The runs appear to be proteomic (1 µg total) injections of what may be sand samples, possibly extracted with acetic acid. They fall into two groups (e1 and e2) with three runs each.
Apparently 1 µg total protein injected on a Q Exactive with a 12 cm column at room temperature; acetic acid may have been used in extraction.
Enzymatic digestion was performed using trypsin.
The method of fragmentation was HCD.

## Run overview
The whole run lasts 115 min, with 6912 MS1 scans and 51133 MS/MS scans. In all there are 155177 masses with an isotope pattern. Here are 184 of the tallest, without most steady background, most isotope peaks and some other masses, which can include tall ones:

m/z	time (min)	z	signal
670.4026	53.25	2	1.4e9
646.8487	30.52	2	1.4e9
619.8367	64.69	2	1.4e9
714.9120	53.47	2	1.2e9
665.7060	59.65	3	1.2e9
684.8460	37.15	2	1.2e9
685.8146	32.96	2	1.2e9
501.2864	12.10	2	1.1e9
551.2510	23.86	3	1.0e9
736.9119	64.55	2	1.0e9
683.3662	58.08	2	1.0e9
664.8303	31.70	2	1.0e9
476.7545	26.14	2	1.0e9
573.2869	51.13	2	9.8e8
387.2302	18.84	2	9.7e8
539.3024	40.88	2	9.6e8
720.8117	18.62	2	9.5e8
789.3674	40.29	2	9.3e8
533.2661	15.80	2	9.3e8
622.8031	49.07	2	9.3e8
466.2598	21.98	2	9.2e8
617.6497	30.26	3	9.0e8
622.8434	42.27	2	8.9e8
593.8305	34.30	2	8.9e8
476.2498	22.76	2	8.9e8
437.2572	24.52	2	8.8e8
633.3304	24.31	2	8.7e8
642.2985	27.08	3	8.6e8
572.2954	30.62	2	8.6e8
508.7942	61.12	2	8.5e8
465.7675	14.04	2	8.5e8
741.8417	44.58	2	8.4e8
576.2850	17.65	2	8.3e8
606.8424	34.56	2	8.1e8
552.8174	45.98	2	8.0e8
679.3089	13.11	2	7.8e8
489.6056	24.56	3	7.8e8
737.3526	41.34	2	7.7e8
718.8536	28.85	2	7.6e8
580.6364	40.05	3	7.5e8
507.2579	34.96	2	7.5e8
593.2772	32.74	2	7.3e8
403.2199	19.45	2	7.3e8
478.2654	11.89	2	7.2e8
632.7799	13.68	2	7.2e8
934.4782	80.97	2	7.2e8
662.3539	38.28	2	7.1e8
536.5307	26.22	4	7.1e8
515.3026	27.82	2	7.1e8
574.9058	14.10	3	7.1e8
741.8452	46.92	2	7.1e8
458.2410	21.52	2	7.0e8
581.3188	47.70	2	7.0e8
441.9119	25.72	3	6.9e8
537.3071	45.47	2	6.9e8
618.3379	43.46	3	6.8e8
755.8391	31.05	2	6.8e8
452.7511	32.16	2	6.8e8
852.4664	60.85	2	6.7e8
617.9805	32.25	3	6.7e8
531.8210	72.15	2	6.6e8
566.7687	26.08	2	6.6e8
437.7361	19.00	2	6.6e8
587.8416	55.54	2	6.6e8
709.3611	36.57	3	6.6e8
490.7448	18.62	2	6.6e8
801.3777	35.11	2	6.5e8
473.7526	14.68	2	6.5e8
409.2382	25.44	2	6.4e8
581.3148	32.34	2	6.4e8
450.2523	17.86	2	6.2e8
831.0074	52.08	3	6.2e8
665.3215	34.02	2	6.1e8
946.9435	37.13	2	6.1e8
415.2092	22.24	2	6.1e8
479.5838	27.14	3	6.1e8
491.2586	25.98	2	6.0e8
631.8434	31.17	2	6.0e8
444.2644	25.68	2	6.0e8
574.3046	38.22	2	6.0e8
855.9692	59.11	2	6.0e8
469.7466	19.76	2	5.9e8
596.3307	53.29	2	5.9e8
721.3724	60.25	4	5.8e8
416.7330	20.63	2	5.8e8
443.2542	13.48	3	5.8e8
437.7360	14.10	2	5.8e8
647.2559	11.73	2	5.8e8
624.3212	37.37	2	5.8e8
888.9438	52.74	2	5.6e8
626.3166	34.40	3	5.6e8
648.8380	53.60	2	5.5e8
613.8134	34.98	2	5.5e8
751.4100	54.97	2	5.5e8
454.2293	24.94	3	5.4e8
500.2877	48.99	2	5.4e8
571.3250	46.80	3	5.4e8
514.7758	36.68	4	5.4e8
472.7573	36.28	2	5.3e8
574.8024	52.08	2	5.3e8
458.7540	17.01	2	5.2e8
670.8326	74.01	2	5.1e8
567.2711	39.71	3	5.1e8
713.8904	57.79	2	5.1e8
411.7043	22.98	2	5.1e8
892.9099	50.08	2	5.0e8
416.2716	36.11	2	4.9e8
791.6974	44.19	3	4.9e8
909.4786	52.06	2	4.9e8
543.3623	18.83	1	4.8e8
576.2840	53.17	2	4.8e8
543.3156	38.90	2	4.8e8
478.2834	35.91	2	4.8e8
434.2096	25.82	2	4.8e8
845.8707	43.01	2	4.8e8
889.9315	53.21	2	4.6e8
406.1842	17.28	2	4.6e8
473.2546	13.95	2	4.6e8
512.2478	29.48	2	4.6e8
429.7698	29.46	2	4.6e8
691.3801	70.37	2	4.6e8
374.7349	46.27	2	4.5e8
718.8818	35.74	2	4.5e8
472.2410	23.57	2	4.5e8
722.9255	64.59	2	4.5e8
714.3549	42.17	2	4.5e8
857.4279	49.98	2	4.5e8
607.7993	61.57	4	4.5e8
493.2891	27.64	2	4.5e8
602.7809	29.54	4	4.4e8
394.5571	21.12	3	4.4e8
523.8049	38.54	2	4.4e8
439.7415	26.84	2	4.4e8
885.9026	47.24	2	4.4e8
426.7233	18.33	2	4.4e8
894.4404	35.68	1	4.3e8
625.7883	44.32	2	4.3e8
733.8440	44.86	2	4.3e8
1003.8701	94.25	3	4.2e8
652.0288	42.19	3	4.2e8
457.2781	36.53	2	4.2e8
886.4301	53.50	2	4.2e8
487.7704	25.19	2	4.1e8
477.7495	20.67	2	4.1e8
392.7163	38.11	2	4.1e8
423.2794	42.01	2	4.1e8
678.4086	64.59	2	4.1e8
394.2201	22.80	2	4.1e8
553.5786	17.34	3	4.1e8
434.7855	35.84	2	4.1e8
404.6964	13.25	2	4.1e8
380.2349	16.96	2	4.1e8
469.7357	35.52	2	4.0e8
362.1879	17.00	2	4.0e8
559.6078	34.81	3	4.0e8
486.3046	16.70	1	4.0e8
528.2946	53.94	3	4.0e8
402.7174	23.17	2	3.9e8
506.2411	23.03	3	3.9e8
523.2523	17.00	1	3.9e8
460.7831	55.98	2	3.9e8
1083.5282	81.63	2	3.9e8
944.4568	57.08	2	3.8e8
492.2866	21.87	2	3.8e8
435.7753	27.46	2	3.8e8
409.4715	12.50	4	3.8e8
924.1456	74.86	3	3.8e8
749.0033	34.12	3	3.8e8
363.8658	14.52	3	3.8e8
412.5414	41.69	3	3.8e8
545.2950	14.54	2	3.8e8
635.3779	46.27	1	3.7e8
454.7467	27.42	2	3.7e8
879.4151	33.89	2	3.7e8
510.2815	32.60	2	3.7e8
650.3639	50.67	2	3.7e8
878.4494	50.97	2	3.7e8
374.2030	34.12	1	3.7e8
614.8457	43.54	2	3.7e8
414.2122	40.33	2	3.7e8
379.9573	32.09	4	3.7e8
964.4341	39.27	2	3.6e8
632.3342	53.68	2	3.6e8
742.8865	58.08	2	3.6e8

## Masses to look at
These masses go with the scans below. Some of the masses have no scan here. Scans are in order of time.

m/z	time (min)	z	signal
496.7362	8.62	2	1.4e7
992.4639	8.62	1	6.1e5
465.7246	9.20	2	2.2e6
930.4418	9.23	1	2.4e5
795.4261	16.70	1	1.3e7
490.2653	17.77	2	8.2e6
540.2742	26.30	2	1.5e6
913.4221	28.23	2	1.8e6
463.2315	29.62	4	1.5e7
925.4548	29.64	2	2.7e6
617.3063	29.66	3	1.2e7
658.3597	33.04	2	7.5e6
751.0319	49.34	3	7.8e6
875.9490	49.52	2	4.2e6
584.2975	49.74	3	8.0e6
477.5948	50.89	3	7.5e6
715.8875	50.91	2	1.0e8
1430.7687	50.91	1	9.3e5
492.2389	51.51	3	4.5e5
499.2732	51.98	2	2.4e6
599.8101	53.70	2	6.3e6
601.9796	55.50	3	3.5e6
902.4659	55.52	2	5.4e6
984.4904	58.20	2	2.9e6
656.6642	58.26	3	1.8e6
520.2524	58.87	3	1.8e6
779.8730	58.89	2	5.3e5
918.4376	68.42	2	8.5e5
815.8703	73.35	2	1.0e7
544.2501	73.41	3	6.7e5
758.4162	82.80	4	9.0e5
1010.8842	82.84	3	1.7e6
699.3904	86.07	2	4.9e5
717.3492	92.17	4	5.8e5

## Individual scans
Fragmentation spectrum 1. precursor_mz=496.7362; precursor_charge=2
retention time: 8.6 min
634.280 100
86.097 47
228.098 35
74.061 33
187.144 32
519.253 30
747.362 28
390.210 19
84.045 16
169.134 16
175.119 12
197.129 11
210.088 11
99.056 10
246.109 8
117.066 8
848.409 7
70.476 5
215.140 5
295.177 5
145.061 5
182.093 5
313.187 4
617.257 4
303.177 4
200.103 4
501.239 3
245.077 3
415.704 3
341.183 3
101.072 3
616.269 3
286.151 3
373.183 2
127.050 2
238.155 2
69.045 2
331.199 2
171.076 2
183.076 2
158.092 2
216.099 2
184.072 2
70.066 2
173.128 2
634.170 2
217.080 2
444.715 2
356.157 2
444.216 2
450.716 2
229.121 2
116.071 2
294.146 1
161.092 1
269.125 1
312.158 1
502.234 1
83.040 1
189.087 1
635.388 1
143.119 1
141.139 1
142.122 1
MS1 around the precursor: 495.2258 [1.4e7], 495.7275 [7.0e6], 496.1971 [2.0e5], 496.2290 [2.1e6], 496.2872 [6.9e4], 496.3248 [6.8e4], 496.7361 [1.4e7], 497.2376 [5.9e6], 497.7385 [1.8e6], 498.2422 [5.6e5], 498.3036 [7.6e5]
Call: GSTIDESQR (near certain, 99%)
Fragment matches:
74.061 → imm(T)
84.045 → imm(E-H2O)
86.097 → imm(L/I)
101.072 → imm(Q)
117.066 → a2
127.050 → b2-H2O
145.061 → b2
158.092 → y1-NH3
161.092 → ST-CO internal
171.076 → ST-H2O internal
175.119 → y1
187.144 → TI-CO internal
189.087 → ST internal
197.129 → TI-H2O internal
215.140 → TI internal
216.099 → SQ internal
217.080 → ES internal
228.098 → b3-H2O
229.121 → ID internal
245.077 → DE internal
246.109 → b3
286.151 → y2-NH3
303.177 → y2
341.183 → b4-H2O
373.183 → y3-NH3
390.210 → y3
415.704 → y7-H2O^2
501.239 → y4-H2O
519.253 → y4
616.269 → y5-H2O
617.257 → y5-NH3
634.280 → y5
747.362 → y6
848.409 → y7

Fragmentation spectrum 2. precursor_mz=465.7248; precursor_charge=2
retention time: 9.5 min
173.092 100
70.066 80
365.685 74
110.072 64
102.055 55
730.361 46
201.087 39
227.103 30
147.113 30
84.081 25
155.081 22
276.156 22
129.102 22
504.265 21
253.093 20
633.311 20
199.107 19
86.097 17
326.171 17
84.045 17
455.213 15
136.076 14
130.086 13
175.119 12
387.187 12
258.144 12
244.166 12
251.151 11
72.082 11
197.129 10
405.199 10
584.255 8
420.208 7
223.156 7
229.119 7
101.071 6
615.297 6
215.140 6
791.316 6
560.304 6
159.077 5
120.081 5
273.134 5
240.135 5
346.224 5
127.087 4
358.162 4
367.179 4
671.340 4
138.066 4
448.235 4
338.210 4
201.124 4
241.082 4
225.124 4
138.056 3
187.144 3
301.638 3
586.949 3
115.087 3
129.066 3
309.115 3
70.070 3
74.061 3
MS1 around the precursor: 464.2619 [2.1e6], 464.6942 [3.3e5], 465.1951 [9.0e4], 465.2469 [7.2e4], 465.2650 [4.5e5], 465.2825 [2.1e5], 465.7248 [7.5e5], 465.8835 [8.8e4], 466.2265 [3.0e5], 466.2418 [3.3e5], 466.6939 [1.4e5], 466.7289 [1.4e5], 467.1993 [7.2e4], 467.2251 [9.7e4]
Call: AEPEVEEK (near certain, 99%)
Fragment matches:
70.066 → imm(P)
72.082 → imm(V)
84.045 → imm(E-H2O)
84.081 → imm(K-NH3)
102.055 → imm(E)
129.102 → y1-H2O
130.086 → y1-NH3
147.113 → y1
173.092 → a2
199.107 → EP-CO internal
201.087 → b2
201.124 → EV-CO internal
227.103 → EP internal
229.119 → EV internal
258.144 → y2-H2O
276.156 → y2
326.171 → PEV internal
358.162 → EVE internal
365.685 → y6^2
387.187 → y3-H2O
405.199 → y3
455.213 → EPEV internal
504.265 → y4
584.255 → PEVEE internal
615.297 → y5-H2O
633.311 → y5
730.361 → y6

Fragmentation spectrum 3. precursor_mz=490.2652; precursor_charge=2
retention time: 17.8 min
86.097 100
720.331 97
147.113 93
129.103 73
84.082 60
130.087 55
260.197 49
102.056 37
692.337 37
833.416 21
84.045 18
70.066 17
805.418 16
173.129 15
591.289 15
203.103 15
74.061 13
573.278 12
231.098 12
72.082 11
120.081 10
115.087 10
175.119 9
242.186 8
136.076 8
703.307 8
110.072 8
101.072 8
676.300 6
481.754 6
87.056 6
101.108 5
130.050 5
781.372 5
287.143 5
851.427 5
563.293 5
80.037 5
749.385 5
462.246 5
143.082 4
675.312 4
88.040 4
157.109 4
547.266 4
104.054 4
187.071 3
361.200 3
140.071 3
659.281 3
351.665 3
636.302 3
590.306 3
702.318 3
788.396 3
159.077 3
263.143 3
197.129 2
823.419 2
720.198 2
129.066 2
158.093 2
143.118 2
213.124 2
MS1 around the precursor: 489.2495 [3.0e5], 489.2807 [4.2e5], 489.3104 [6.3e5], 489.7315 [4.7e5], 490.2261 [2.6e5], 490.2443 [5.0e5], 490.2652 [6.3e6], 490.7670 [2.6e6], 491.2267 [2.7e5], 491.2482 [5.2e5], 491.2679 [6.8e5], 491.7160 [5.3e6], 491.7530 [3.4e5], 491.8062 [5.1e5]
Call: RGFETELK (likely, 75%)
Fragment matches:
74.061 → imm(T)
84.045 → imm(E-H2O)
84.082 → imm(K-NH3)
86.097 → imm(L/I)
101.108 → imm(K)
102.056 → imm(E)
120.081 → imm(F)
129.103 → y1-H2O
130.087 → y1-NH3
147.113 → y1
203.103 → ET-CO internal
231.098 → ET internal
242.186 → y2-H2O
260.197 → y2
287.143 → b5-H2O^2
351.665 → b6-H2O^2
361.200 → b3
481.754 → precursor-NH3^2
563.293 → a5
573.278 → b5-H2O
591.289 → b5
692.337 → a6
702.318 → b6-H2O
703.307 → b6-NH3
720.331 → b6
805.418 → a7
823.419 → y7
833.416 → b7

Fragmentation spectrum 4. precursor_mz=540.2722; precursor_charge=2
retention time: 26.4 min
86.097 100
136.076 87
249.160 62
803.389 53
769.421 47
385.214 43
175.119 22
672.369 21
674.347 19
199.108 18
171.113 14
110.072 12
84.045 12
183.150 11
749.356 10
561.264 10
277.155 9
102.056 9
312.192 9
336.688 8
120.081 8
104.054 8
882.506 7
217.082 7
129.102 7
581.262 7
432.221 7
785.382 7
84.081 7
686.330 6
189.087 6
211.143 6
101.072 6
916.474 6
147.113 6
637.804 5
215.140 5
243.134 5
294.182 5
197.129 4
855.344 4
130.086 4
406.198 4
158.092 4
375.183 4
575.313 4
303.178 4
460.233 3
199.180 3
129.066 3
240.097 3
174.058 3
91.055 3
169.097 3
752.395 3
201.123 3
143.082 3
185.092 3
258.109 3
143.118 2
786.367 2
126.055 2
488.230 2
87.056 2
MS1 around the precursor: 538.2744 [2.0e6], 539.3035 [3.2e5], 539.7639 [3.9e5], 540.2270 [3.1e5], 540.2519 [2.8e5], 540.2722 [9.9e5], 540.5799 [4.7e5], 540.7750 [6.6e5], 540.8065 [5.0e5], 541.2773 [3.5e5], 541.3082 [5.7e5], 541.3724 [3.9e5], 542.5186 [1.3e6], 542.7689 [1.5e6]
Call: YIELEQER (near certain, 99%)
Fragment matches:
84.045 → imm(E-H2O)
86.097 → imm(L/I)
101.072 → imm(Q)
102.056 → imm(E)
136.076 → imm(Y)
158.092 → y1-NH3
175.119 → y1
215.140 → IE-CO internal
240.097 → EQ-H2O internal
243.134 → IE internal
249.160 → a2
258.109 → EQ internal
277.155 → b2
406.198 → b3
432.221 → y3
561.264 → y4
674.347 → y5
785.382 → y6-H2O
786.367 → y6-NH3
803.389 → y6
916.474 → y7
Probable co-eluting peptide: TPLPPSEALR, 2+, precursor 540.81. Ions: b2 199.108, b3 312.192, y5 575.313, y6 672.369, y7 769.421, y8 882.506

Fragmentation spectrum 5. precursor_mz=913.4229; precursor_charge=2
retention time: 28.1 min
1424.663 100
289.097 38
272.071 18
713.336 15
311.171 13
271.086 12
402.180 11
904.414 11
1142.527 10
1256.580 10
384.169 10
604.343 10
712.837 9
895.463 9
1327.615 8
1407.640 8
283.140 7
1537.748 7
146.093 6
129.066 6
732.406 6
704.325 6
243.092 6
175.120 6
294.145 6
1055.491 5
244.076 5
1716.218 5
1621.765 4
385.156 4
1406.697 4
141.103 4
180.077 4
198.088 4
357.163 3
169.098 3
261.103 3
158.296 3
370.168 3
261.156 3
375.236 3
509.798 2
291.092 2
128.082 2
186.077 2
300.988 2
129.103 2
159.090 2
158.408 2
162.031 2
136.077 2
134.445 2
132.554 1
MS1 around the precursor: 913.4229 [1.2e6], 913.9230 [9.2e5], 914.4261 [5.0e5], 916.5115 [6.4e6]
Call: QC(+57.02)IPANSC(+57.02)YQTQSLR (near certain, 99%)
Fragment matches:
136.077 → imm(Y)
141.103 → PA-CO internal
169.098 → PA internal
175.120 → y1
261.103 → a2
271.086 → b2-H2O
272.071 → b2-NH3
283.140 → PAN internal
289.097 → b2
375.236 → y3
384.169 → b3-H2O
385.156 → b3-NH3
402.180 → b3
604.343 → y5
704.325 → y12-NH3^2
712.837 → y12^2
713.336 → y12^2 M+1
732.406 → y6
895.463 → y7
904.414 → precursor-H2O^2
1055.491 → y8
1142.527 → y9
1256.580 → y10
1327.615 → y11
1407.640 → y12-NH3
1424.663 → y12
1537.748 → y13

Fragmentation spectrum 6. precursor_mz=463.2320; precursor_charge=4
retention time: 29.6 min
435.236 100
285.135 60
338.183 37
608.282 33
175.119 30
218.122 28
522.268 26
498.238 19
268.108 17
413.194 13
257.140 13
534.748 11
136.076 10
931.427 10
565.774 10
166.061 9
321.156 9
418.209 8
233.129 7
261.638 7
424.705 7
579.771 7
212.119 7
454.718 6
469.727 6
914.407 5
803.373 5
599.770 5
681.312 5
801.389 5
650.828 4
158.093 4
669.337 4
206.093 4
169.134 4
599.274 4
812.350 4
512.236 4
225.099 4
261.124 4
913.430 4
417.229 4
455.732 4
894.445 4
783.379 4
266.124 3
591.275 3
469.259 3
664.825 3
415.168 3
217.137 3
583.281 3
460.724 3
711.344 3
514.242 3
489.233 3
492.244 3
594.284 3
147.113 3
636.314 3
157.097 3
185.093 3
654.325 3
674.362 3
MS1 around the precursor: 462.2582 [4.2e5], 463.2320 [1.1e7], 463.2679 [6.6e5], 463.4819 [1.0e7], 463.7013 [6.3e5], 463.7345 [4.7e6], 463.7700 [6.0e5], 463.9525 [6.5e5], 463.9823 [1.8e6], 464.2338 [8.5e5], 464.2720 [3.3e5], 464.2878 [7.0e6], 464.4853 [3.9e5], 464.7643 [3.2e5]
Call: FHQTSLSHGYGLSPYR (near certain, 99%)
Fragment matches:
136.076 → imm(Y)
157.097 → SP-CO internal
158.093 → y1-NH3
175.119 → y1
185.093 → SP internal
218.122 → y3^2
225.099 → SH internal
233.129 → PY-CO internal
257.140 → a2
261.124 → PY internal
261.638 → y4^2
266.124 → HQ internal
285.135 → b2
321.156 → y2-NH3
338.183 → y2
413.194 → b3
418.209 → y3-NH3
435.236 → y3
460.724 → b8-H2O^2
469.727 → b8^2
489.233 → b9-H2O^2
498.238 → b9^2
514.242 → b4
522.268 → y4
579.771 → b10^2
599.274 → b11-H2O^2
599.770 → b11-NH3^2
608.282 → b11^2
664.825 → b12^2
674.362 → y6-H2O
801.389 → b7
894.445 → y8-H2O

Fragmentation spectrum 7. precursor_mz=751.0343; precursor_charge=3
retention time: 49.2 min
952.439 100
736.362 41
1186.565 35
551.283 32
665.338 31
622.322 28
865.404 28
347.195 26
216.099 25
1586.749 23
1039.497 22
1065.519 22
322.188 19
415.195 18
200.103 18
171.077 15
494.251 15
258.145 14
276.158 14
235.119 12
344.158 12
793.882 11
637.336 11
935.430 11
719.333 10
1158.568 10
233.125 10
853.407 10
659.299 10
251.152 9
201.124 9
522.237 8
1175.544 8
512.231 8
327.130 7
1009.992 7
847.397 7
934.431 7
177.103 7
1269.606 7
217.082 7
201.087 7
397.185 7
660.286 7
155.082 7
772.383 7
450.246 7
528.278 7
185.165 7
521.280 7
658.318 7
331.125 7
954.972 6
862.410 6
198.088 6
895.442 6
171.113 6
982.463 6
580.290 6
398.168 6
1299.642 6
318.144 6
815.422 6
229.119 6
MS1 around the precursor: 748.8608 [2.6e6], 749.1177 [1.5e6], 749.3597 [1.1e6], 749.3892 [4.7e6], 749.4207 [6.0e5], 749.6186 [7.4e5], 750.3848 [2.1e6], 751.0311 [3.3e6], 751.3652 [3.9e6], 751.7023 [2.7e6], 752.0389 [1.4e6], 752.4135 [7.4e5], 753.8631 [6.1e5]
Call: SGAQAIHPGYGFLSENAGFAEK (near certain, 99%)
Fragment matches:
155.082 → PG internal
198.088 → b3-H2O
200.103 → AQ internal
201.087 → AE internal
201.124 → LS internal
216.099 → b3
217.082 → SE internal
235.119 → HP internal
251.152 → IH internal
258.145 → y2-H2O
276.158 → y2
318.144 → PGY internal
322.188 → AIH internal
327.130 → b4-NH3
331.125 → SEN internal
344.158 → b4
347.195 → y3
397.185 → b5-H2O
398.168 → b5-NH3
415.195 → b5
450.246 → QAIH internal
522.237 → PGYGF internal
528.278 → b6
551.283 → y5
622.322 → y6
665.338 → b7
719.333 → y7-NH3
736.362 → y7
793.882 → y15^2
847.397 → y8-H2O
853.407 → y16-H2O^2
862.410 → y16^2
865.404 → y8
934.431 → y9-H2O
952.439 → y9
982.463 → b10
1009.992 → y19-NH3^2
1039.497 → b11
1065.519 → y10
1158.568 → a12
1186.565 → b12
1269.606 → y12
1299.642 → b13
1586.749 → y15

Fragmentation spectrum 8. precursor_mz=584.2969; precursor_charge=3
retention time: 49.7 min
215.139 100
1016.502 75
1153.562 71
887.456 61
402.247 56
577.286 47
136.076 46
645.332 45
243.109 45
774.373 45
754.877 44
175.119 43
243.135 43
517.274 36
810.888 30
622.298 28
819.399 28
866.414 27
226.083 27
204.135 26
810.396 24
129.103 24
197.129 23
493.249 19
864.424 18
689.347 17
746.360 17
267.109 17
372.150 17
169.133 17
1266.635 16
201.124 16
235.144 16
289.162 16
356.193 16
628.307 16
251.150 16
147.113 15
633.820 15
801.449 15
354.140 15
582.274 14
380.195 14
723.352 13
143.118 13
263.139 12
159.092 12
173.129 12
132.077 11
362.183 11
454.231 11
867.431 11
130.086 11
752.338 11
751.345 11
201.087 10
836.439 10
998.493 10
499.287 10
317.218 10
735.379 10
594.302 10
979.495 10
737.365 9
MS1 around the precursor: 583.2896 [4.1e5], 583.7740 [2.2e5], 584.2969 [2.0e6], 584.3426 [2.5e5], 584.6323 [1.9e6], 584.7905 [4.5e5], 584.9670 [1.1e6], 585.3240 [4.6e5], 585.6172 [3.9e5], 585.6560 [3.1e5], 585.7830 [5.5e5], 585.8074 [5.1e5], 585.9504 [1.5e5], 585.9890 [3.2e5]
Call: LENQLHELEQDLNR (near certain, 99%)
Fragment matches:
175.119 → y1
215.139 → a2
243.109 → NQ internal
243.135 → b2
251.150 → LH internal
267.109 → HE internal
289.162 → y2
354.140 → ENQ-H2O internal
356.193 → NQL internal
362.183 → LHE-H2O internal
372.150 → ENQ internal
380.195 → LHE internal
402.247 → y3
493.249 → NQLH internal
517.274 → y4
577.286 → y9^2
628.307 → y5-NH3
633.820 → y10^2
645.332 → y5
689.347 → y11-NH3^2
723.352 → b12-NH3^2
735.379 → b6
746.360 → y12-NH3^2
754.877 → y12^2
774.373 → y6
810.396 → y13-H2O^2
810.888 → y13-NH3^2
819.399 → y13^2
864.424 → b7
887.456 → y7
998.493 → y8-H2O
1016.502 → y8
1153.562 → y9
1266.635 → y10

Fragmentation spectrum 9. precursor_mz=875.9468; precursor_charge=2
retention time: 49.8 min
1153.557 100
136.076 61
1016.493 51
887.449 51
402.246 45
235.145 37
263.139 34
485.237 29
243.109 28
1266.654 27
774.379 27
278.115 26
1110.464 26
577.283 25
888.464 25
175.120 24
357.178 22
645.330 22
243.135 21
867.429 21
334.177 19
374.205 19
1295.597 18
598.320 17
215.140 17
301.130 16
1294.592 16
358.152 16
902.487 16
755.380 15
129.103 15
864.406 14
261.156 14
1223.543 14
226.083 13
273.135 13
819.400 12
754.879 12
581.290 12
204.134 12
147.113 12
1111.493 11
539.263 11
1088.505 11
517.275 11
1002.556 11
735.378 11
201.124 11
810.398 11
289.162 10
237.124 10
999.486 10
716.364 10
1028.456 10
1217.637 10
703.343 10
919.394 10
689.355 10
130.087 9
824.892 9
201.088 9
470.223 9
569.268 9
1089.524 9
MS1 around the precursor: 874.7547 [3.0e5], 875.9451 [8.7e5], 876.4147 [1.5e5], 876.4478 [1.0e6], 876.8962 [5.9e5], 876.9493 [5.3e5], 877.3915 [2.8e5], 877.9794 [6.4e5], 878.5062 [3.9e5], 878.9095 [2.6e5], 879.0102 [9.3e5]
The same neutral mass as scan 8, in a different charge state and at about the same time. The peaks in common include that scan's y6, y7, y8, y9, y9^2, y10, y12^2 and y13^2.
Call: LENQLHELEQDLNR (very likely, 90%)
Fragment matches:
175.120 → y1
215.140 → a2
243.109 → NQ internal
243.135 → b2
289.162 → y2
357.178 → b3
402.246 → y3
485.237 → b4
517.275 → y4
577.283 → y9^2
581.290 → b5-NH3
598.320 → b5
645.330 → y5
735.378 → b6
754.879 → y12^2
755.380 → y12^2 M+1
774.379 → y6
810.398 → y13-H2O^2
819.400 → y13^2
867.429 → precursor-NH3^2
887.449 → y7
999.486 → y8-NH3
1016.493 → y8
1089.524 → b9-NH3
1153.557 → y9
1266.654 → y10

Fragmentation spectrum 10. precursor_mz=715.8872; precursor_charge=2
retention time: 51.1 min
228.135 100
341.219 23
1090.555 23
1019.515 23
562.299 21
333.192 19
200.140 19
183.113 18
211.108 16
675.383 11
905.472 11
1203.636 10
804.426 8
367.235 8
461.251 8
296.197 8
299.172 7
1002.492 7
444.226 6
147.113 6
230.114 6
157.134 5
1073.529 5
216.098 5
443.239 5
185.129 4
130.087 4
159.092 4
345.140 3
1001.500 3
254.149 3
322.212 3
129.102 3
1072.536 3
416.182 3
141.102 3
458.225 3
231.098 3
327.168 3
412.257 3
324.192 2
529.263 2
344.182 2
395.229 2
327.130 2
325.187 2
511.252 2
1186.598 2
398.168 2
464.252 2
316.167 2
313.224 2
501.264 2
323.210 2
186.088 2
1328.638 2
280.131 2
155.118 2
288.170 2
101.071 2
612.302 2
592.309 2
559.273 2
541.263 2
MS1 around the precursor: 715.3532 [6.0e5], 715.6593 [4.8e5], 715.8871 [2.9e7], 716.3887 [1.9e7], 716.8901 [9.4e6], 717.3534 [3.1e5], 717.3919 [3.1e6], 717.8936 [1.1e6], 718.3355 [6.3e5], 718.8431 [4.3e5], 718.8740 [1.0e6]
Call: LNLANTEITQWK (near certain, 99%)
Fragment matches:
101.071 → imm(Q)
129.102 → y1-H2O
130.087 → y1-NH3
147.113 → y1
157.134 → LA-CO internal
159.092 → imm(W)
185.129 → LA internal
186.088 → AN internal
200.140 → a2
211.108 → b2-NH3
216.098 → NT internal
228.135 → b2
230.114 → TQ internal
231.098 → TE internal
299.172 → NLA internal
313.224 → a3
316.167 → y2-NH3
323.210 → b3-H2O
324.192 → b3-NH3
327.130 → NTE-H2O internal
333.192 → y2
341.219 → b3
344.182 → TEI internal
345.140 → NTE internal
395.229 → b4-NH3
412.257 → b4
443.239 → y3-H2O
444.226 → y3-NH3
458.225 → NTEI internal
461.251 → y3
562.299 → y4
675.383 → y5
804.426 → y6
905.472 → y7
1001.500 → y8-H2O
1002.492 → y8-NH3
1019.515 → y8
1072.536 → y9-H2O
1073.529 → y9-NH3
1090.555 → y9
1203.636 → y10

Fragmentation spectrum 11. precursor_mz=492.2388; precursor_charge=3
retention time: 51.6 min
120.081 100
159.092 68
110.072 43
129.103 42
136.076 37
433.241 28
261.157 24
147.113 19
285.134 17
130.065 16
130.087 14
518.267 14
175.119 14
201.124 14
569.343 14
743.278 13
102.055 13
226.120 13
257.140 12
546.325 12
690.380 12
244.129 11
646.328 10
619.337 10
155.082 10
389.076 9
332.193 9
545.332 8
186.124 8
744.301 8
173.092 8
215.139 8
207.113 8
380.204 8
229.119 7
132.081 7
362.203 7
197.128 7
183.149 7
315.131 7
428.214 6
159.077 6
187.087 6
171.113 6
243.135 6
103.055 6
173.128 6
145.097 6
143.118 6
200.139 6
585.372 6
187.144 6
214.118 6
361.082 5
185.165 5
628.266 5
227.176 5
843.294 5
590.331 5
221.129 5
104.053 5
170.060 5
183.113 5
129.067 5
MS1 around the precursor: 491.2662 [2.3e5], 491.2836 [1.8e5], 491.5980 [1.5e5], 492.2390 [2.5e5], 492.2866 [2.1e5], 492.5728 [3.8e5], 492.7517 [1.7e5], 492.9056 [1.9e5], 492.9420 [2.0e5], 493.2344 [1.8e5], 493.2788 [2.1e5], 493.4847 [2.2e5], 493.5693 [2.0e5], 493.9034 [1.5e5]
Call: HFLDDDWITANK (near certain, 99%)
Fragment matches:
110.072 → imm(H)
120.081 → imm(F)
129.103 → y1-H2O
130.087 → y1-NH3
145.097 → TA-CO internal
147.113 → y1
155.082 → TA-H2O internal
159.092 → imm(W)
173.092 → TA internal
187.144 → IT-CO internal
197.128 → IT-H2O internal
201.124 → LD-CO internal
215.139 → IT internal
229.119 → LD internal
244.129 → y2-NH3
257.140 → a2
261.157 → y2
285.134 → b2
332.193 → y3
380.204 → b3-H2O
433.241 → y4
546.325 → y5
628.266 → b5

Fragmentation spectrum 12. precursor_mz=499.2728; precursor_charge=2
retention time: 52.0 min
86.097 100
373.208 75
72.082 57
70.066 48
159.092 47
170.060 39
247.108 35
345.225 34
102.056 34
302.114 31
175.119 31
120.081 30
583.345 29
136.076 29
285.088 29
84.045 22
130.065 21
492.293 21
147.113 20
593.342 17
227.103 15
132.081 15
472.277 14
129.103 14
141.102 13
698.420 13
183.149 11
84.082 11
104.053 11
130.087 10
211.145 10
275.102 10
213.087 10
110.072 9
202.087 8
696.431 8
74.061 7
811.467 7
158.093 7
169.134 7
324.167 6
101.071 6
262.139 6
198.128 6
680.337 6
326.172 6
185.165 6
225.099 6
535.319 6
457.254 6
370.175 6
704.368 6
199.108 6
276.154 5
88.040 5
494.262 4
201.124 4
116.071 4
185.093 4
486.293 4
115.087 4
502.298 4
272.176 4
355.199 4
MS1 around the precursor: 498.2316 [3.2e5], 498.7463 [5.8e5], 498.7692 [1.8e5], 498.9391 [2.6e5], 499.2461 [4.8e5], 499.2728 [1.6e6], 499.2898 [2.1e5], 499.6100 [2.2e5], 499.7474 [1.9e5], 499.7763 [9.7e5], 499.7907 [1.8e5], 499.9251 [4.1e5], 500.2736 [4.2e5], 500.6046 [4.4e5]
Call: WDIPLPEK (near certain, 99%)
Fragment matches:
70.066 → imm(P)
84.045 → imm(E-H2O)
84.082 → imm(K-NH3)
86.097 → imm(L/I)
88.040 → imm(D)
102.056 → imm(E)
129.103 → y1-H2O
130.087 → y1-NH3
147.113 → y1
159.092 → imm(W)
276.154 → y2
302.114 → b2
326.172 → DIP internal
355.199 → y3-H2O
373.208 → y3
486.293 → y4
583.345 → y5
696.431 → y6

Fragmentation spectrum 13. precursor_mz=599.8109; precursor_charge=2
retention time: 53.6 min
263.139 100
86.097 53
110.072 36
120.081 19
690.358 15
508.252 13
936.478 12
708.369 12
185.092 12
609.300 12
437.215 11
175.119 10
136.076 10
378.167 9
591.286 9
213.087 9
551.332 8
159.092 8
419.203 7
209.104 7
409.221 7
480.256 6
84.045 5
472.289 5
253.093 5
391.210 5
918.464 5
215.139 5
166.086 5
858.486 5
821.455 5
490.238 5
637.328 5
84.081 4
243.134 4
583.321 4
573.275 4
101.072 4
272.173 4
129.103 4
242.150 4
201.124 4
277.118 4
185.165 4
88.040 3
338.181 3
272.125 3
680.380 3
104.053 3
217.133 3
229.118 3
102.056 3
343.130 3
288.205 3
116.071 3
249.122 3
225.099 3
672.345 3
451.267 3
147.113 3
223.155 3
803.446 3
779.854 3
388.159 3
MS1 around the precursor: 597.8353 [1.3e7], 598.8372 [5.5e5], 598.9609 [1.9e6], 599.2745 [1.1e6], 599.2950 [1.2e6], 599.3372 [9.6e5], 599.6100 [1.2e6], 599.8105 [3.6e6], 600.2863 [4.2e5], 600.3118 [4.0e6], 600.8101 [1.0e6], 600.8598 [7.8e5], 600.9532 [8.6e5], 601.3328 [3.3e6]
Call: EGIHATVIDPF (near certain, 99%)
Fragment matches:
84.045 → imm(E-H2O)
86.097 → imm(L/I)
88.040 → imm(D)
102.056 → a1
110.072 → imm(H)
120.081 → imm(F)
166.086 → y1
185.092 → DP-CO internal
201.124 → TV internal
209.104 → HA internal
213.087 → DP internal
229.118 → ID internal
263.139 → y2
378.167 → y3
409.221 → a4
419.203 → b4-H2O
437.215 → b4
480.256 → a5
490.238 → b5-H2O
508.252 → b5
609.300 → b6
690.358 → b7-H2O
708.369 → b7
803.446 → b8-H2O
821.455 → b8
918.464 → b9-H2O
936.478 → b9

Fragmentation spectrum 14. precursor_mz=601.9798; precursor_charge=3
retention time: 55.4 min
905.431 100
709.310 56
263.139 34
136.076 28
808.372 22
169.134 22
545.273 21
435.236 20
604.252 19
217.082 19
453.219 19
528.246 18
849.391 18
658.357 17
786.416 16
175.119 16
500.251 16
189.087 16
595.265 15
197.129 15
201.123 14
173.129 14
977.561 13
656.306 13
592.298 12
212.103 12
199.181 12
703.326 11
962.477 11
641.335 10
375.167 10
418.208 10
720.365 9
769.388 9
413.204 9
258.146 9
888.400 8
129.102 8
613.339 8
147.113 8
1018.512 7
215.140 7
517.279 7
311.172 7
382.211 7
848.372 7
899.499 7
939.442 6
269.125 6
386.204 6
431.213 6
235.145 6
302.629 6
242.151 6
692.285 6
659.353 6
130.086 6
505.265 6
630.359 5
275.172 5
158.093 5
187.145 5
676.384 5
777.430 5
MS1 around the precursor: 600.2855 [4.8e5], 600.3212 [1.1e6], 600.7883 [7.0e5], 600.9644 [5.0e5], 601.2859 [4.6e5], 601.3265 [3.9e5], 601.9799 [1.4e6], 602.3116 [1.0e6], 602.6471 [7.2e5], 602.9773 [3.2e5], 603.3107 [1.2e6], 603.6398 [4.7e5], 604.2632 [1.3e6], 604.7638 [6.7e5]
Call: LGPNYIQLPVNC(+57.02)PYR (very likely, 90%); LGPNYLQIPVNC(+57.02)PYR (long shot, 5%)
The sequence fits with Ile and with Leu.
Fragment matches under the best match:
136.076 → imm(Y)
158.093 → y1-NH3
169.134 → PV-CO internal
175.119 → y1
197.129 → PV internal
212.103 → PN internal
242.151 → IQ internal
269.125 → GPN internal
311.172 → PVN internal
375.167 → PNY internal
382.211 → b4
418.208 → y3-NH3
435.236 → y3
453.219 → y7^2
517.279 → a5
528.246 → b5-NH3
545.273 → b5
595.265 → y4
630.359 → a6
641.335 → b6-NH3
658.357 → b6
692.285 → y5-NH3
709.310 → y5
769.388 → b7-NH3
786.416 → b7
808.372 → y6
888.400 → y7-NH3
899.499 → b8
905.431 → y7
1018.512 → y8

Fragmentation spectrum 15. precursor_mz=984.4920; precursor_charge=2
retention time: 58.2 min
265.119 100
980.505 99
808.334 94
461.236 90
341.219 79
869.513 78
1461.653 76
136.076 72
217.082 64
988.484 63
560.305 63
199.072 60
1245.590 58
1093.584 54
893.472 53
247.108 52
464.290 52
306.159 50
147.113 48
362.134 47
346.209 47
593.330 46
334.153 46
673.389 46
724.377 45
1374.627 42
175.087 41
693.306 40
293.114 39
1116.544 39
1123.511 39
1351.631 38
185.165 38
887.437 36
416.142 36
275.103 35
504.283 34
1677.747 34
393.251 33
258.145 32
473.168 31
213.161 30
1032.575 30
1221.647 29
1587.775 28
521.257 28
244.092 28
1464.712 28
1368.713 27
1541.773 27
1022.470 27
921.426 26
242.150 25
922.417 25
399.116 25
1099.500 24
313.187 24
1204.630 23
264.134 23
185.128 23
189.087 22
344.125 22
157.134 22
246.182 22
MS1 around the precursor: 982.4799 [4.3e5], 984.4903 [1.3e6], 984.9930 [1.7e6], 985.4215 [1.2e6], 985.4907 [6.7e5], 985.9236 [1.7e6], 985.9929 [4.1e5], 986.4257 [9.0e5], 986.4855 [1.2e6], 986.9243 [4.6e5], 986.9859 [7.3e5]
Call: LAQDGDFQLSGYIVDAQK (near certain, 99%)
Fragment matches:
136.076 → imm(Y)
147.113 → y1
157.134 → a2
185.128 → b2
258.145 → y2-NH3
313.187 → b3
346.209 → y3
416.142 → QDGD internal
461.236 → y4
560.305 → y5
673.389 → y6
893.472 → y8
980.505 → y9
1093.584 → y10
1204.630 → y11-NH3
1221.647 → y11
1368.713 → y12
Probable co-eluting peptide: EYSESEEQTYMEAFVK, 2+, precursor 985.42. Ions: y2 246.182, b2 293.114, y3 393.251, y4 464.290, y5 593.330, y7 887.437, y8 988.484, y9 1116.544, y10 1245.590, y11 1374.627, y12 1461.653

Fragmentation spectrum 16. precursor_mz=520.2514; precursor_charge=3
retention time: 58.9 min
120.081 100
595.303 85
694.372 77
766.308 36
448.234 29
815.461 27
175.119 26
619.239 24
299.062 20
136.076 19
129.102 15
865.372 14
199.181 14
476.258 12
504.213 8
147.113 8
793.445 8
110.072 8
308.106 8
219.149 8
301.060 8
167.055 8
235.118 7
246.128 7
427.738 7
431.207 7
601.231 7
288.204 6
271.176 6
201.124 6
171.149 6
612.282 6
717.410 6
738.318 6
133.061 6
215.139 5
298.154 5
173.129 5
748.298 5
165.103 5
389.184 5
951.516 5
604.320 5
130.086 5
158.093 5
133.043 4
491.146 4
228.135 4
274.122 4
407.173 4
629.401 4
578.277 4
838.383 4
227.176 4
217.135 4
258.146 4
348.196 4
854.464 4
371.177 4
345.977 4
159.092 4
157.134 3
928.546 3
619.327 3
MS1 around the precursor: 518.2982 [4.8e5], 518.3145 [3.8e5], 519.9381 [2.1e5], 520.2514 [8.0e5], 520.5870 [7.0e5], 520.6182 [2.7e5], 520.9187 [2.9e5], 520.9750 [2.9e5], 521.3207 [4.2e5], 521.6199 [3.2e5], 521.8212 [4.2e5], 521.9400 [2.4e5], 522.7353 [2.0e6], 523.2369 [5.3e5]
Call: KMEDDFVVFC(+57.02)IR (near certain, 99%)
Fragment matches:
120.081 → imm(F)
133.043 → imm(C(cam))
158.093 → y1-NH3
175.119 → y1
246.128 → C(+57.02)I-CO internal
271.176 → y2-NH3
274.122 → C(+57.02)I internal
288.204 → y2
298.154 → y4^2
308.106 → FC(+57.02) internal
371.177 → b3-H2O
389.184 → b3
407.173 → VFC(+57.02) internal
431.207 → y3-NH3
448.234 → y3
491.146 → MEDD internal
504.213 → b4
578.277 → y4-NH3
595.303 → y4
601.231 → b5-H2O
619.239 → b5
694.372 → y5
738.318 → a6
748.298 → b6-H2O
766.308 → b6
793.445 → y6
865.372 → b7

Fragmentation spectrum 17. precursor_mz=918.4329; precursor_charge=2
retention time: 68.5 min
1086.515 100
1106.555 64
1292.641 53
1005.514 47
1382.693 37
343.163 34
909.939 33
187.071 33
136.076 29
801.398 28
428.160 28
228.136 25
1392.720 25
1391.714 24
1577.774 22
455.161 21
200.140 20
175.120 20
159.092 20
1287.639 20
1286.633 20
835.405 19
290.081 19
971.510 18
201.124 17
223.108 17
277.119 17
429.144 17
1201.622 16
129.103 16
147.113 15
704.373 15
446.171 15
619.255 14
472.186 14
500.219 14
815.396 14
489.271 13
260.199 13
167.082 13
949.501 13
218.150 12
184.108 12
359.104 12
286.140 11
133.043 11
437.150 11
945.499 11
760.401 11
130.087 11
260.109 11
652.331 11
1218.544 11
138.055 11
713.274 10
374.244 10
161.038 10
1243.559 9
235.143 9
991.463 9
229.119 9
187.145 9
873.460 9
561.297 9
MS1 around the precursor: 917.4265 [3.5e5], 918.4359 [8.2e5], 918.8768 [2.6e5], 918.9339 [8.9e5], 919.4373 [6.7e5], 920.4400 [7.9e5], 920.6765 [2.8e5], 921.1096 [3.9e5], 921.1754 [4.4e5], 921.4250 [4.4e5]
Call: (-17.03)-QM(+15.99)GEVWTGLMQSVGASR (very likely, 90%)
Fragment matches:
159.092 → imm(W)
175.120 → y1
228.136 → VGA internal
286.140 → GEV internal
489.271 → y5
704.373 → y7
713.274 → b6-NH3
835.405 → y8
1005.514 → y10
1106.555 → y11
1292.641 → y12
1391.714 → y13
1392.720 → y13 M+1
1577.774 → y15

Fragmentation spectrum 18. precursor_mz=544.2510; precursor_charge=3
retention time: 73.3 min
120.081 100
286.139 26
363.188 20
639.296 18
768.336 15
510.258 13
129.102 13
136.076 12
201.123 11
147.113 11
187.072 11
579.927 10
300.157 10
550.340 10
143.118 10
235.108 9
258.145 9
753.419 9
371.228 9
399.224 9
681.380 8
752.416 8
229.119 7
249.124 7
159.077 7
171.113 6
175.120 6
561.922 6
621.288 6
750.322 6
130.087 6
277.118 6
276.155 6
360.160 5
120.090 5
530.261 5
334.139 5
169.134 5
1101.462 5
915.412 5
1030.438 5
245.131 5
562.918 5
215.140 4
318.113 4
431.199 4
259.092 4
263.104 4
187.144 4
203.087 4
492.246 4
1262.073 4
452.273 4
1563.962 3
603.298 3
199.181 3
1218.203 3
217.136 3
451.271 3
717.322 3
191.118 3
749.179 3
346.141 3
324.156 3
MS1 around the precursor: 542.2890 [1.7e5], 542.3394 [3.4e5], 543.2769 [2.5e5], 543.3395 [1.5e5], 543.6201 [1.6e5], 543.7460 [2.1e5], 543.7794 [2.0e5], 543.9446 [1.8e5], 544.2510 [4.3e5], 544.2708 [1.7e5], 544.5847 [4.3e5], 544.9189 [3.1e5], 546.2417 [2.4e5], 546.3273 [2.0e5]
Call: VADLMADFEEFSEK (near certain, 99%)
Fragment matches:
120.081 → imm(F)
129.102 → y1-H2O
130.087 → y1-NH3
143.118 → a2
147.113 → y1
159.077 → AD-CO internal
171.113 → b2
187.072 → AD internal
201.123 → DL-CO internal
203.087 → MA internal
217.136 → LM-CO internal
229.119 → DL internal
235.108 → FS internal
245.131 → LM internal
249.124 → FE-CO internal
258.145 → a3
259.092 → EE internal
263.104 → DF internal
276.155 → y2
277.118 → FE internal
286.139 → b3
300.157 → ADL internal
318.113 → MAD internal
334.139 → ADF internal
360.160 → DLM internal
363.188 → y3
371.228 → a4
399.224 → b4
492.246 → y4-H2O
510.258 → y4
530.261 → b5
621.288 → y5-H2O
639.296 → y5
750.322 → y6-H2O
768.336 → y6
915.412 → y7
1030.438 → y8
1101.462 → y9

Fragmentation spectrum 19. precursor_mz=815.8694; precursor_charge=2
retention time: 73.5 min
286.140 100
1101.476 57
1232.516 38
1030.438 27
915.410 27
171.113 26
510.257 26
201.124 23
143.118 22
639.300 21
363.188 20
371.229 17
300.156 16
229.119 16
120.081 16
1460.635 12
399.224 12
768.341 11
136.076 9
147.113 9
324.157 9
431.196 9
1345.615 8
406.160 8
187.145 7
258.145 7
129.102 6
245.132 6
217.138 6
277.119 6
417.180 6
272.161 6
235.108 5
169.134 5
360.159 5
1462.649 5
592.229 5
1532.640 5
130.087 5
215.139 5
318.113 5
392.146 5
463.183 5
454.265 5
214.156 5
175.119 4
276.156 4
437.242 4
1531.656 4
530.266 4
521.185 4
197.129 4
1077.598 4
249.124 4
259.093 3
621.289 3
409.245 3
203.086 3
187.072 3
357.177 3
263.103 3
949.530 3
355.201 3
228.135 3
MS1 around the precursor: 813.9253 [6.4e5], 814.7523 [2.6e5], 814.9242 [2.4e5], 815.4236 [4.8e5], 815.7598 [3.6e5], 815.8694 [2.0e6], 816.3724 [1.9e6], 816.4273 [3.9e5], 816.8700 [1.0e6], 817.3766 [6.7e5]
Same neutral mass as scan 18, at another charge and at about the same time. The peaks in common include that scan's y2, y3, y4, y5, y6, y7, y8 and y9.
Call: VADLMADFEEFSEK (near certain, 99%)
Fragment matches:
120.081 → imm(F)
129.102 → y1-H2O
130.087 → y1-NH3
143.118 → a2
147.113 → y1
171.113 → b2
187.072 → AD internal
201.124 → DL-CO internal
203.086 → MA internal
217.138 → LM-CO internal
229.119 → DL internal
235.108 → FS internal
245.132 → LM internal
249.124 → FE-CO internal
258.145 → a3
259.093 → EE internal
263.103 → DF internal
276.156 → y2
277.119 → FE internal
286.140 → b3
300.156 → ADL internal
318.113 → MAD internal
360.159 → DLM internal
363.188 → y3
371.229 → a4
392.146 → DFE internal
399.224 → b4
406.160 → FEE internal
431.196 → ADLM internal
463.183 → ADFE internal
510.257 → y4
521.185 → DFEE internal
530.266 → b5
621.289 → y5-H2O
639.300 → y5
768.341 → y6
915.410 → y7
1030.438 → y8
1101.476 → y9
1232.516 → y10
1460.635 → y12
1531.656 → y13

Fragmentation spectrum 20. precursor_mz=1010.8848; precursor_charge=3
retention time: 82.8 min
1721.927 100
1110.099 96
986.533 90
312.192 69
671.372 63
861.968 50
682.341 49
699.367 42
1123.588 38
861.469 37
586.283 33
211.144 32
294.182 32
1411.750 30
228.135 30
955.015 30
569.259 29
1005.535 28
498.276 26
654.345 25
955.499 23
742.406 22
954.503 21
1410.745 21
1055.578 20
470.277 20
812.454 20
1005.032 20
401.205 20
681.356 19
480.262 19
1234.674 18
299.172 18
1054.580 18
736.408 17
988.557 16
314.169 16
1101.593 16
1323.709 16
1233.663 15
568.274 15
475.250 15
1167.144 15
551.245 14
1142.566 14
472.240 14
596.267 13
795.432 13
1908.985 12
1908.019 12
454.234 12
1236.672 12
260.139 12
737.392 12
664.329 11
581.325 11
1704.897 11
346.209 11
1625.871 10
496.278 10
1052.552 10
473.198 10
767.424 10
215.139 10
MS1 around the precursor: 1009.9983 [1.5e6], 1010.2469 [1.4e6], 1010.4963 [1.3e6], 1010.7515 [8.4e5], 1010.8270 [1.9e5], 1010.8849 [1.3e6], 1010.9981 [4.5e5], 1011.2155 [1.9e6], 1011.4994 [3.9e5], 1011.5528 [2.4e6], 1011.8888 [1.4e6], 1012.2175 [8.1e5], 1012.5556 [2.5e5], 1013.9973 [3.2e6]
Call: LNASAELIPITWPTLSSIHPFAPVEQAK (near certain, 99%)
Fragment matches:
211.144 → IP internal
215.139 → IT internal
228.135 → b2
294.182 → PIT-H2O internal
299.172 → b3
312.192 → PIT internal
314.169 → AEL internal
346.209 → y3
401.205 → SAEL internal
454.234 → PVEQ internal
475.250 → y4
568.274 → b6-H2O
569.259 → b6-NH3
586.283 → b6
654.345 → y6-NH3
671.372 → y6
681.356 → b7-H2O
682.341 → b7-NH3
699.367 → b7
742.406 → y7
795.432 → b8-NH3
812.454 → b8
861.469 → y16^2
861.968 → y16^2 M+1
954.503 → y17^2
986.533 → y9
1005.032 → y18^2
1005.535 → y18^2 M+1
1101.593 → y20-NH3^2
1110.099 → y20^2
1123.588 → y10
1236.672 → y11
1323.709 → y12
1410.745 → y13
1411.750 → y13 M+1
1704.897 → y16-NH3
1721.927 → y16

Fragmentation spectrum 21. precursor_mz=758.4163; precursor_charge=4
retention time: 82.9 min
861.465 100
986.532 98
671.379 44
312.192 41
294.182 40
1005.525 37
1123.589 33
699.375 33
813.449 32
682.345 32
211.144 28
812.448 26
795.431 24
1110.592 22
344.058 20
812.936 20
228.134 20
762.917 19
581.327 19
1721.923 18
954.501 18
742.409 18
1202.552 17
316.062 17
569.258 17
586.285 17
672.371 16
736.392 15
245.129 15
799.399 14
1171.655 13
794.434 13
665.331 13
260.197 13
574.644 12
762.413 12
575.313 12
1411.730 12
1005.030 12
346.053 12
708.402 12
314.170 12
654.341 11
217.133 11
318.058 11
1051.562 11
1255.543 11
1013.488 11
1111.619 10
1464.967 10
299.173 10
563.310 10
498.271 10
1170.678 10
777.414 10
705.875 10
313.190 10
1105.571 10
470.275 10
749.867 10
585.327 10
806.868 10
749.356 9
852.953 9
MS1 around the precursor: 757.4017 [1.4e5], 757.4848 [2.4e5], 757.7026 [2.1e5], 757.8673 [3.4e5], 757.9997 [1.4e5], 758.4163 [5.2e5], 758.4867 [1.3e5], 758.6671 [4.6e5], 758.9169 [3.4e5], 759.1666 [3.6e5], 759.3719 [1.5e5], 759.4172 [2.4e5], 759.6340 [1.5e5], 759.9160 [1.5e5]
Same neutral mass as scan 20, in a different charge state and at about the same time. Recurring here: scan 20's y6, y7, y9, y10, y16, y16^2, y17^2 and y18^2.
Call: LNASAELIPITWPTLSSIHPFAPVEQAK (near certain, 99%)
Fragment matches:
211.144 → IP internal
217.133 → PF-CO internal
228.134 → b2
245.129 → PF internal
294.182 → PIT-H2O internal
299.173 → b3
312.192 → PIT internal
314.170 → AEL internal
498.271 → PITW internal
569.258 → b6-NH3
574.644 → y16^3
586.285 → b6
654.341 → y6-NH3
671.379 → y6
682.345 → b7-NH3
699.375 → b7
705.875 → y13^2
742.409 → y7
762.413 → y14^2
762.917 → y14^2 M+1
794.434 → b8-H2O
795.431 → b8-NH3
812.448 → b8
812.936 → y15^2
852.953 → y16-NH3^2
861.465 → y16^2
954.501 → y17^2
986.532 → y9
1005.030 → y18^2
1105.571 → y10-H2O
1123.589 → y10
1721.923 → y16

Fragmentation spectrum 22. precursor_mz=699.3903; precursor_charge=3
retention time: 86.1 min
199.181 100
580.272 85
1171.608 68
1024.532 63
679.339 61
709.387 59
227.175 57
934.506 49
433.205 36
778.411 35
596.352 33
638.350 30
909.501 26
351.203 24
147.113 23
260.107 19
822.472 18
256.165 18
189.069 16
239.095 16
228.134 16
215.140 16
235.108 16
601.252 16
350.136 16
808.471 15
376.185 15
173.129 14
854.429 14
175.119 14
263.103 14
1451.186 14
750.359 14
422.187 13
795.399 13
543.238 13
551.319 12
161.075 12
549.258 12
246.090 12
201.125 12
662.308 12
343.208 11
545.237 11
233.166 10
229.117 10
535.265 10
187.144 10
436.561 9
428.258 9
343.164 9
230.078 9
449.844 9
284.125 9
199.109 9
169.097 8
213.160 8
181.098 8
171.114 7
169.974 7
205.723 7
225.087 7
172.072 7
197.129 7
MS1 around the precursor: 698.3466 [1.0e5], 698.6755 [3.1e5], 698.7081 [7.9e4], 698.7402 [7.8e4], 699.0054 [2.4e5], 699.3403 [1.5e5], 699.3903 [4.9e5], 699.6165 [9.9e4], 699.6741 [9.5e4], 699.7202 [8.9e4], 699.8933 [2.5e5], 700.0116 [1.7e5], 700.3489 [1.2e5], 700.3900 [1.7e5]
Call: not identified
Seems to contain ions of: GMAMNLDVDNVGVVVFGNDK, 3+, precursor 698.67. Ions: y1 147.113, b2 189.069, b3 260.107, y3 376.185, y4 433.205, y5 580.272, y6 679.339, y7 778.411

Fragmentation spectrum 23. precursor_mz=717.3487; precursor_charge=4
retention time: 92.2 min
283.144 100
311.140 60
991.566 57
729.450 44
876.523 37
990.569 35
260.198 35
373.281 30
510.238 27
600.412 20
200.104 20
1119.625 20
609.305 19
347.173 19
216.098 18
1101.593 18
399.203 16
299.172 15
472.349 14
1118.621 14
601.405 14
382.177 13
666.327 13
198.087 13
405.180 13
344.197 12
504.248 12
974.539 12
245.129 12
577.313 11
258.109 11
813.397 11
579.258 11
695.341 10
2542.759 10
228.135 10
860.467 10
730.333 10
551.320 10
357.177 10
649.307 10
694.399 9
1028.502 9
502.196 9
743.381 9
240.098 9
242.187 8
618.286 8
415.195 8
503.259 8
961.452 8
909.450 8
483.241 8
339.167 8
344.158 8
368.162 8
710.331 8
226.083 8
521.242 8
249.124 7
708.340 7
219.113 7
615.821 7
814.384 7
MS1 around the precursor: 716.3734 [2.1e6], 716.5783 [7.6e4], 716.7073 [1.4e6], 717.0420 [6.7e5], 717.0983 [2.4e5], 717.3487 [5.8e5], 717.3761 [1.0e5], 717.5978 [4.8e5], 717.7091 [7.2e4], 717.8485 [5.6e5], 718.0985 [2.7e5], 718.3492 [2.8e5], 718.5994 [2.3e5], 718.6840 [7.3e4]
Call: unidentified
Seems to contain ions of: YFAQVGFSQQNFEQVILK, 3+, precursor 716.04. Ions: y2 260.198, b2 311.140, y3 373.281, b3 382.177, y4 472.349, b4 510.238, y5 600.412, b5 609.305, b6 666.327, y6 729.450, b7 813.397, y7 876.523, y9 1118.621

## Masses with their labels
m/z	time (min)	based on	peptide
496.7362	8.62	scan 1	GSTIDESQR
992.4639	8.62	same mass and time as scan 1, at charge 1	GSTIDESQR
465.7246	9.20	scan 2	AEPEVEEK
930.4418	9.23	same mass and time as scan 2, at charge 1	AEPEVEEK
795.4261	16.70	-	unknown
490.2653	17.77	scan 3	RGFETELK (uncertain)
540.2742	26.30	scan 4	YIELEQER
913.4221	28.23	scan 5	QC(+57.02)IPANSC(+57.02)YQTQSLR
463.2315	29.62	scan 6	FHQTSLSHGYGLSPYR
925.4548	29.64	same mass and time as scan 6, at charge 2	FHQTSLSHGYGLSPYR
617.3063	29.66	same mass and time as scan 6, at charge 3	FHQTSLSHGYGLSPYR
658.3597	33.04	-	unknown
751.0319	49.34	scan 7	SGAQAIHPGYGFLSENAGFAEK
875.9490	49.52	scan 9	LENQLHELEQDLNR
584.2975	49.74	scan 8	LENQLHELEQDLNR
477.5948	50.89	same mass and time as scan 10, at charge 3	LNLANTEITQWK
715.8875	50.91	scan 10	LNLANTEITQWK
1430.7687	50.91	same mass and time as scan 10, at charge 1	LNLANTEITQWK
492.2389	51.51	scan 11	HFLDDDWITANK
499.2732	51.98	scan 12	WDIPLPEK
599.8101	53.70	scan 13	EGIHATVIDPF
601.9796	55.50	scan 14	LGPNYIQLPVNC(+57.02)PYR
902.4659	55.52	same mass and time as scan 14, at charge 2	LGPNYIQLPVNC(+57.02)PYR
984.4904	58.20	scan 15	LAQDGDFQLSGYIVDAQK
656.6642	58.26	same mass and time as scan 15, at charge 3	LAQDGDFQLSGYIVDAQK
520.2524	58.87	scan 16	KMEDDFVVFC(+57.02)IR
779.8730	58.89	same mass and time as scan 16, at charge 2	KMEDDFVVFC(+57.02)IR
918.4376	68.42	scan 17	(-17.03)-QM(+15.99)GEVWTGLMQSVGASR
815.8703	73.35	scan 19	VADLMADFEEFSEK
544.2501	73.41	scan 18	VADLMADFEEFSEK
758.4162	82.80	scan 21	LNASAELIPITWPTLSSIHPFAPVEQAK
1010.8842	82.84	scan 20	LNASAELIPITWPTLSSIHPFAPVEQAK
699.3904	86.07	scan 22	unknown
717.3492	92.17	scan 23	unknown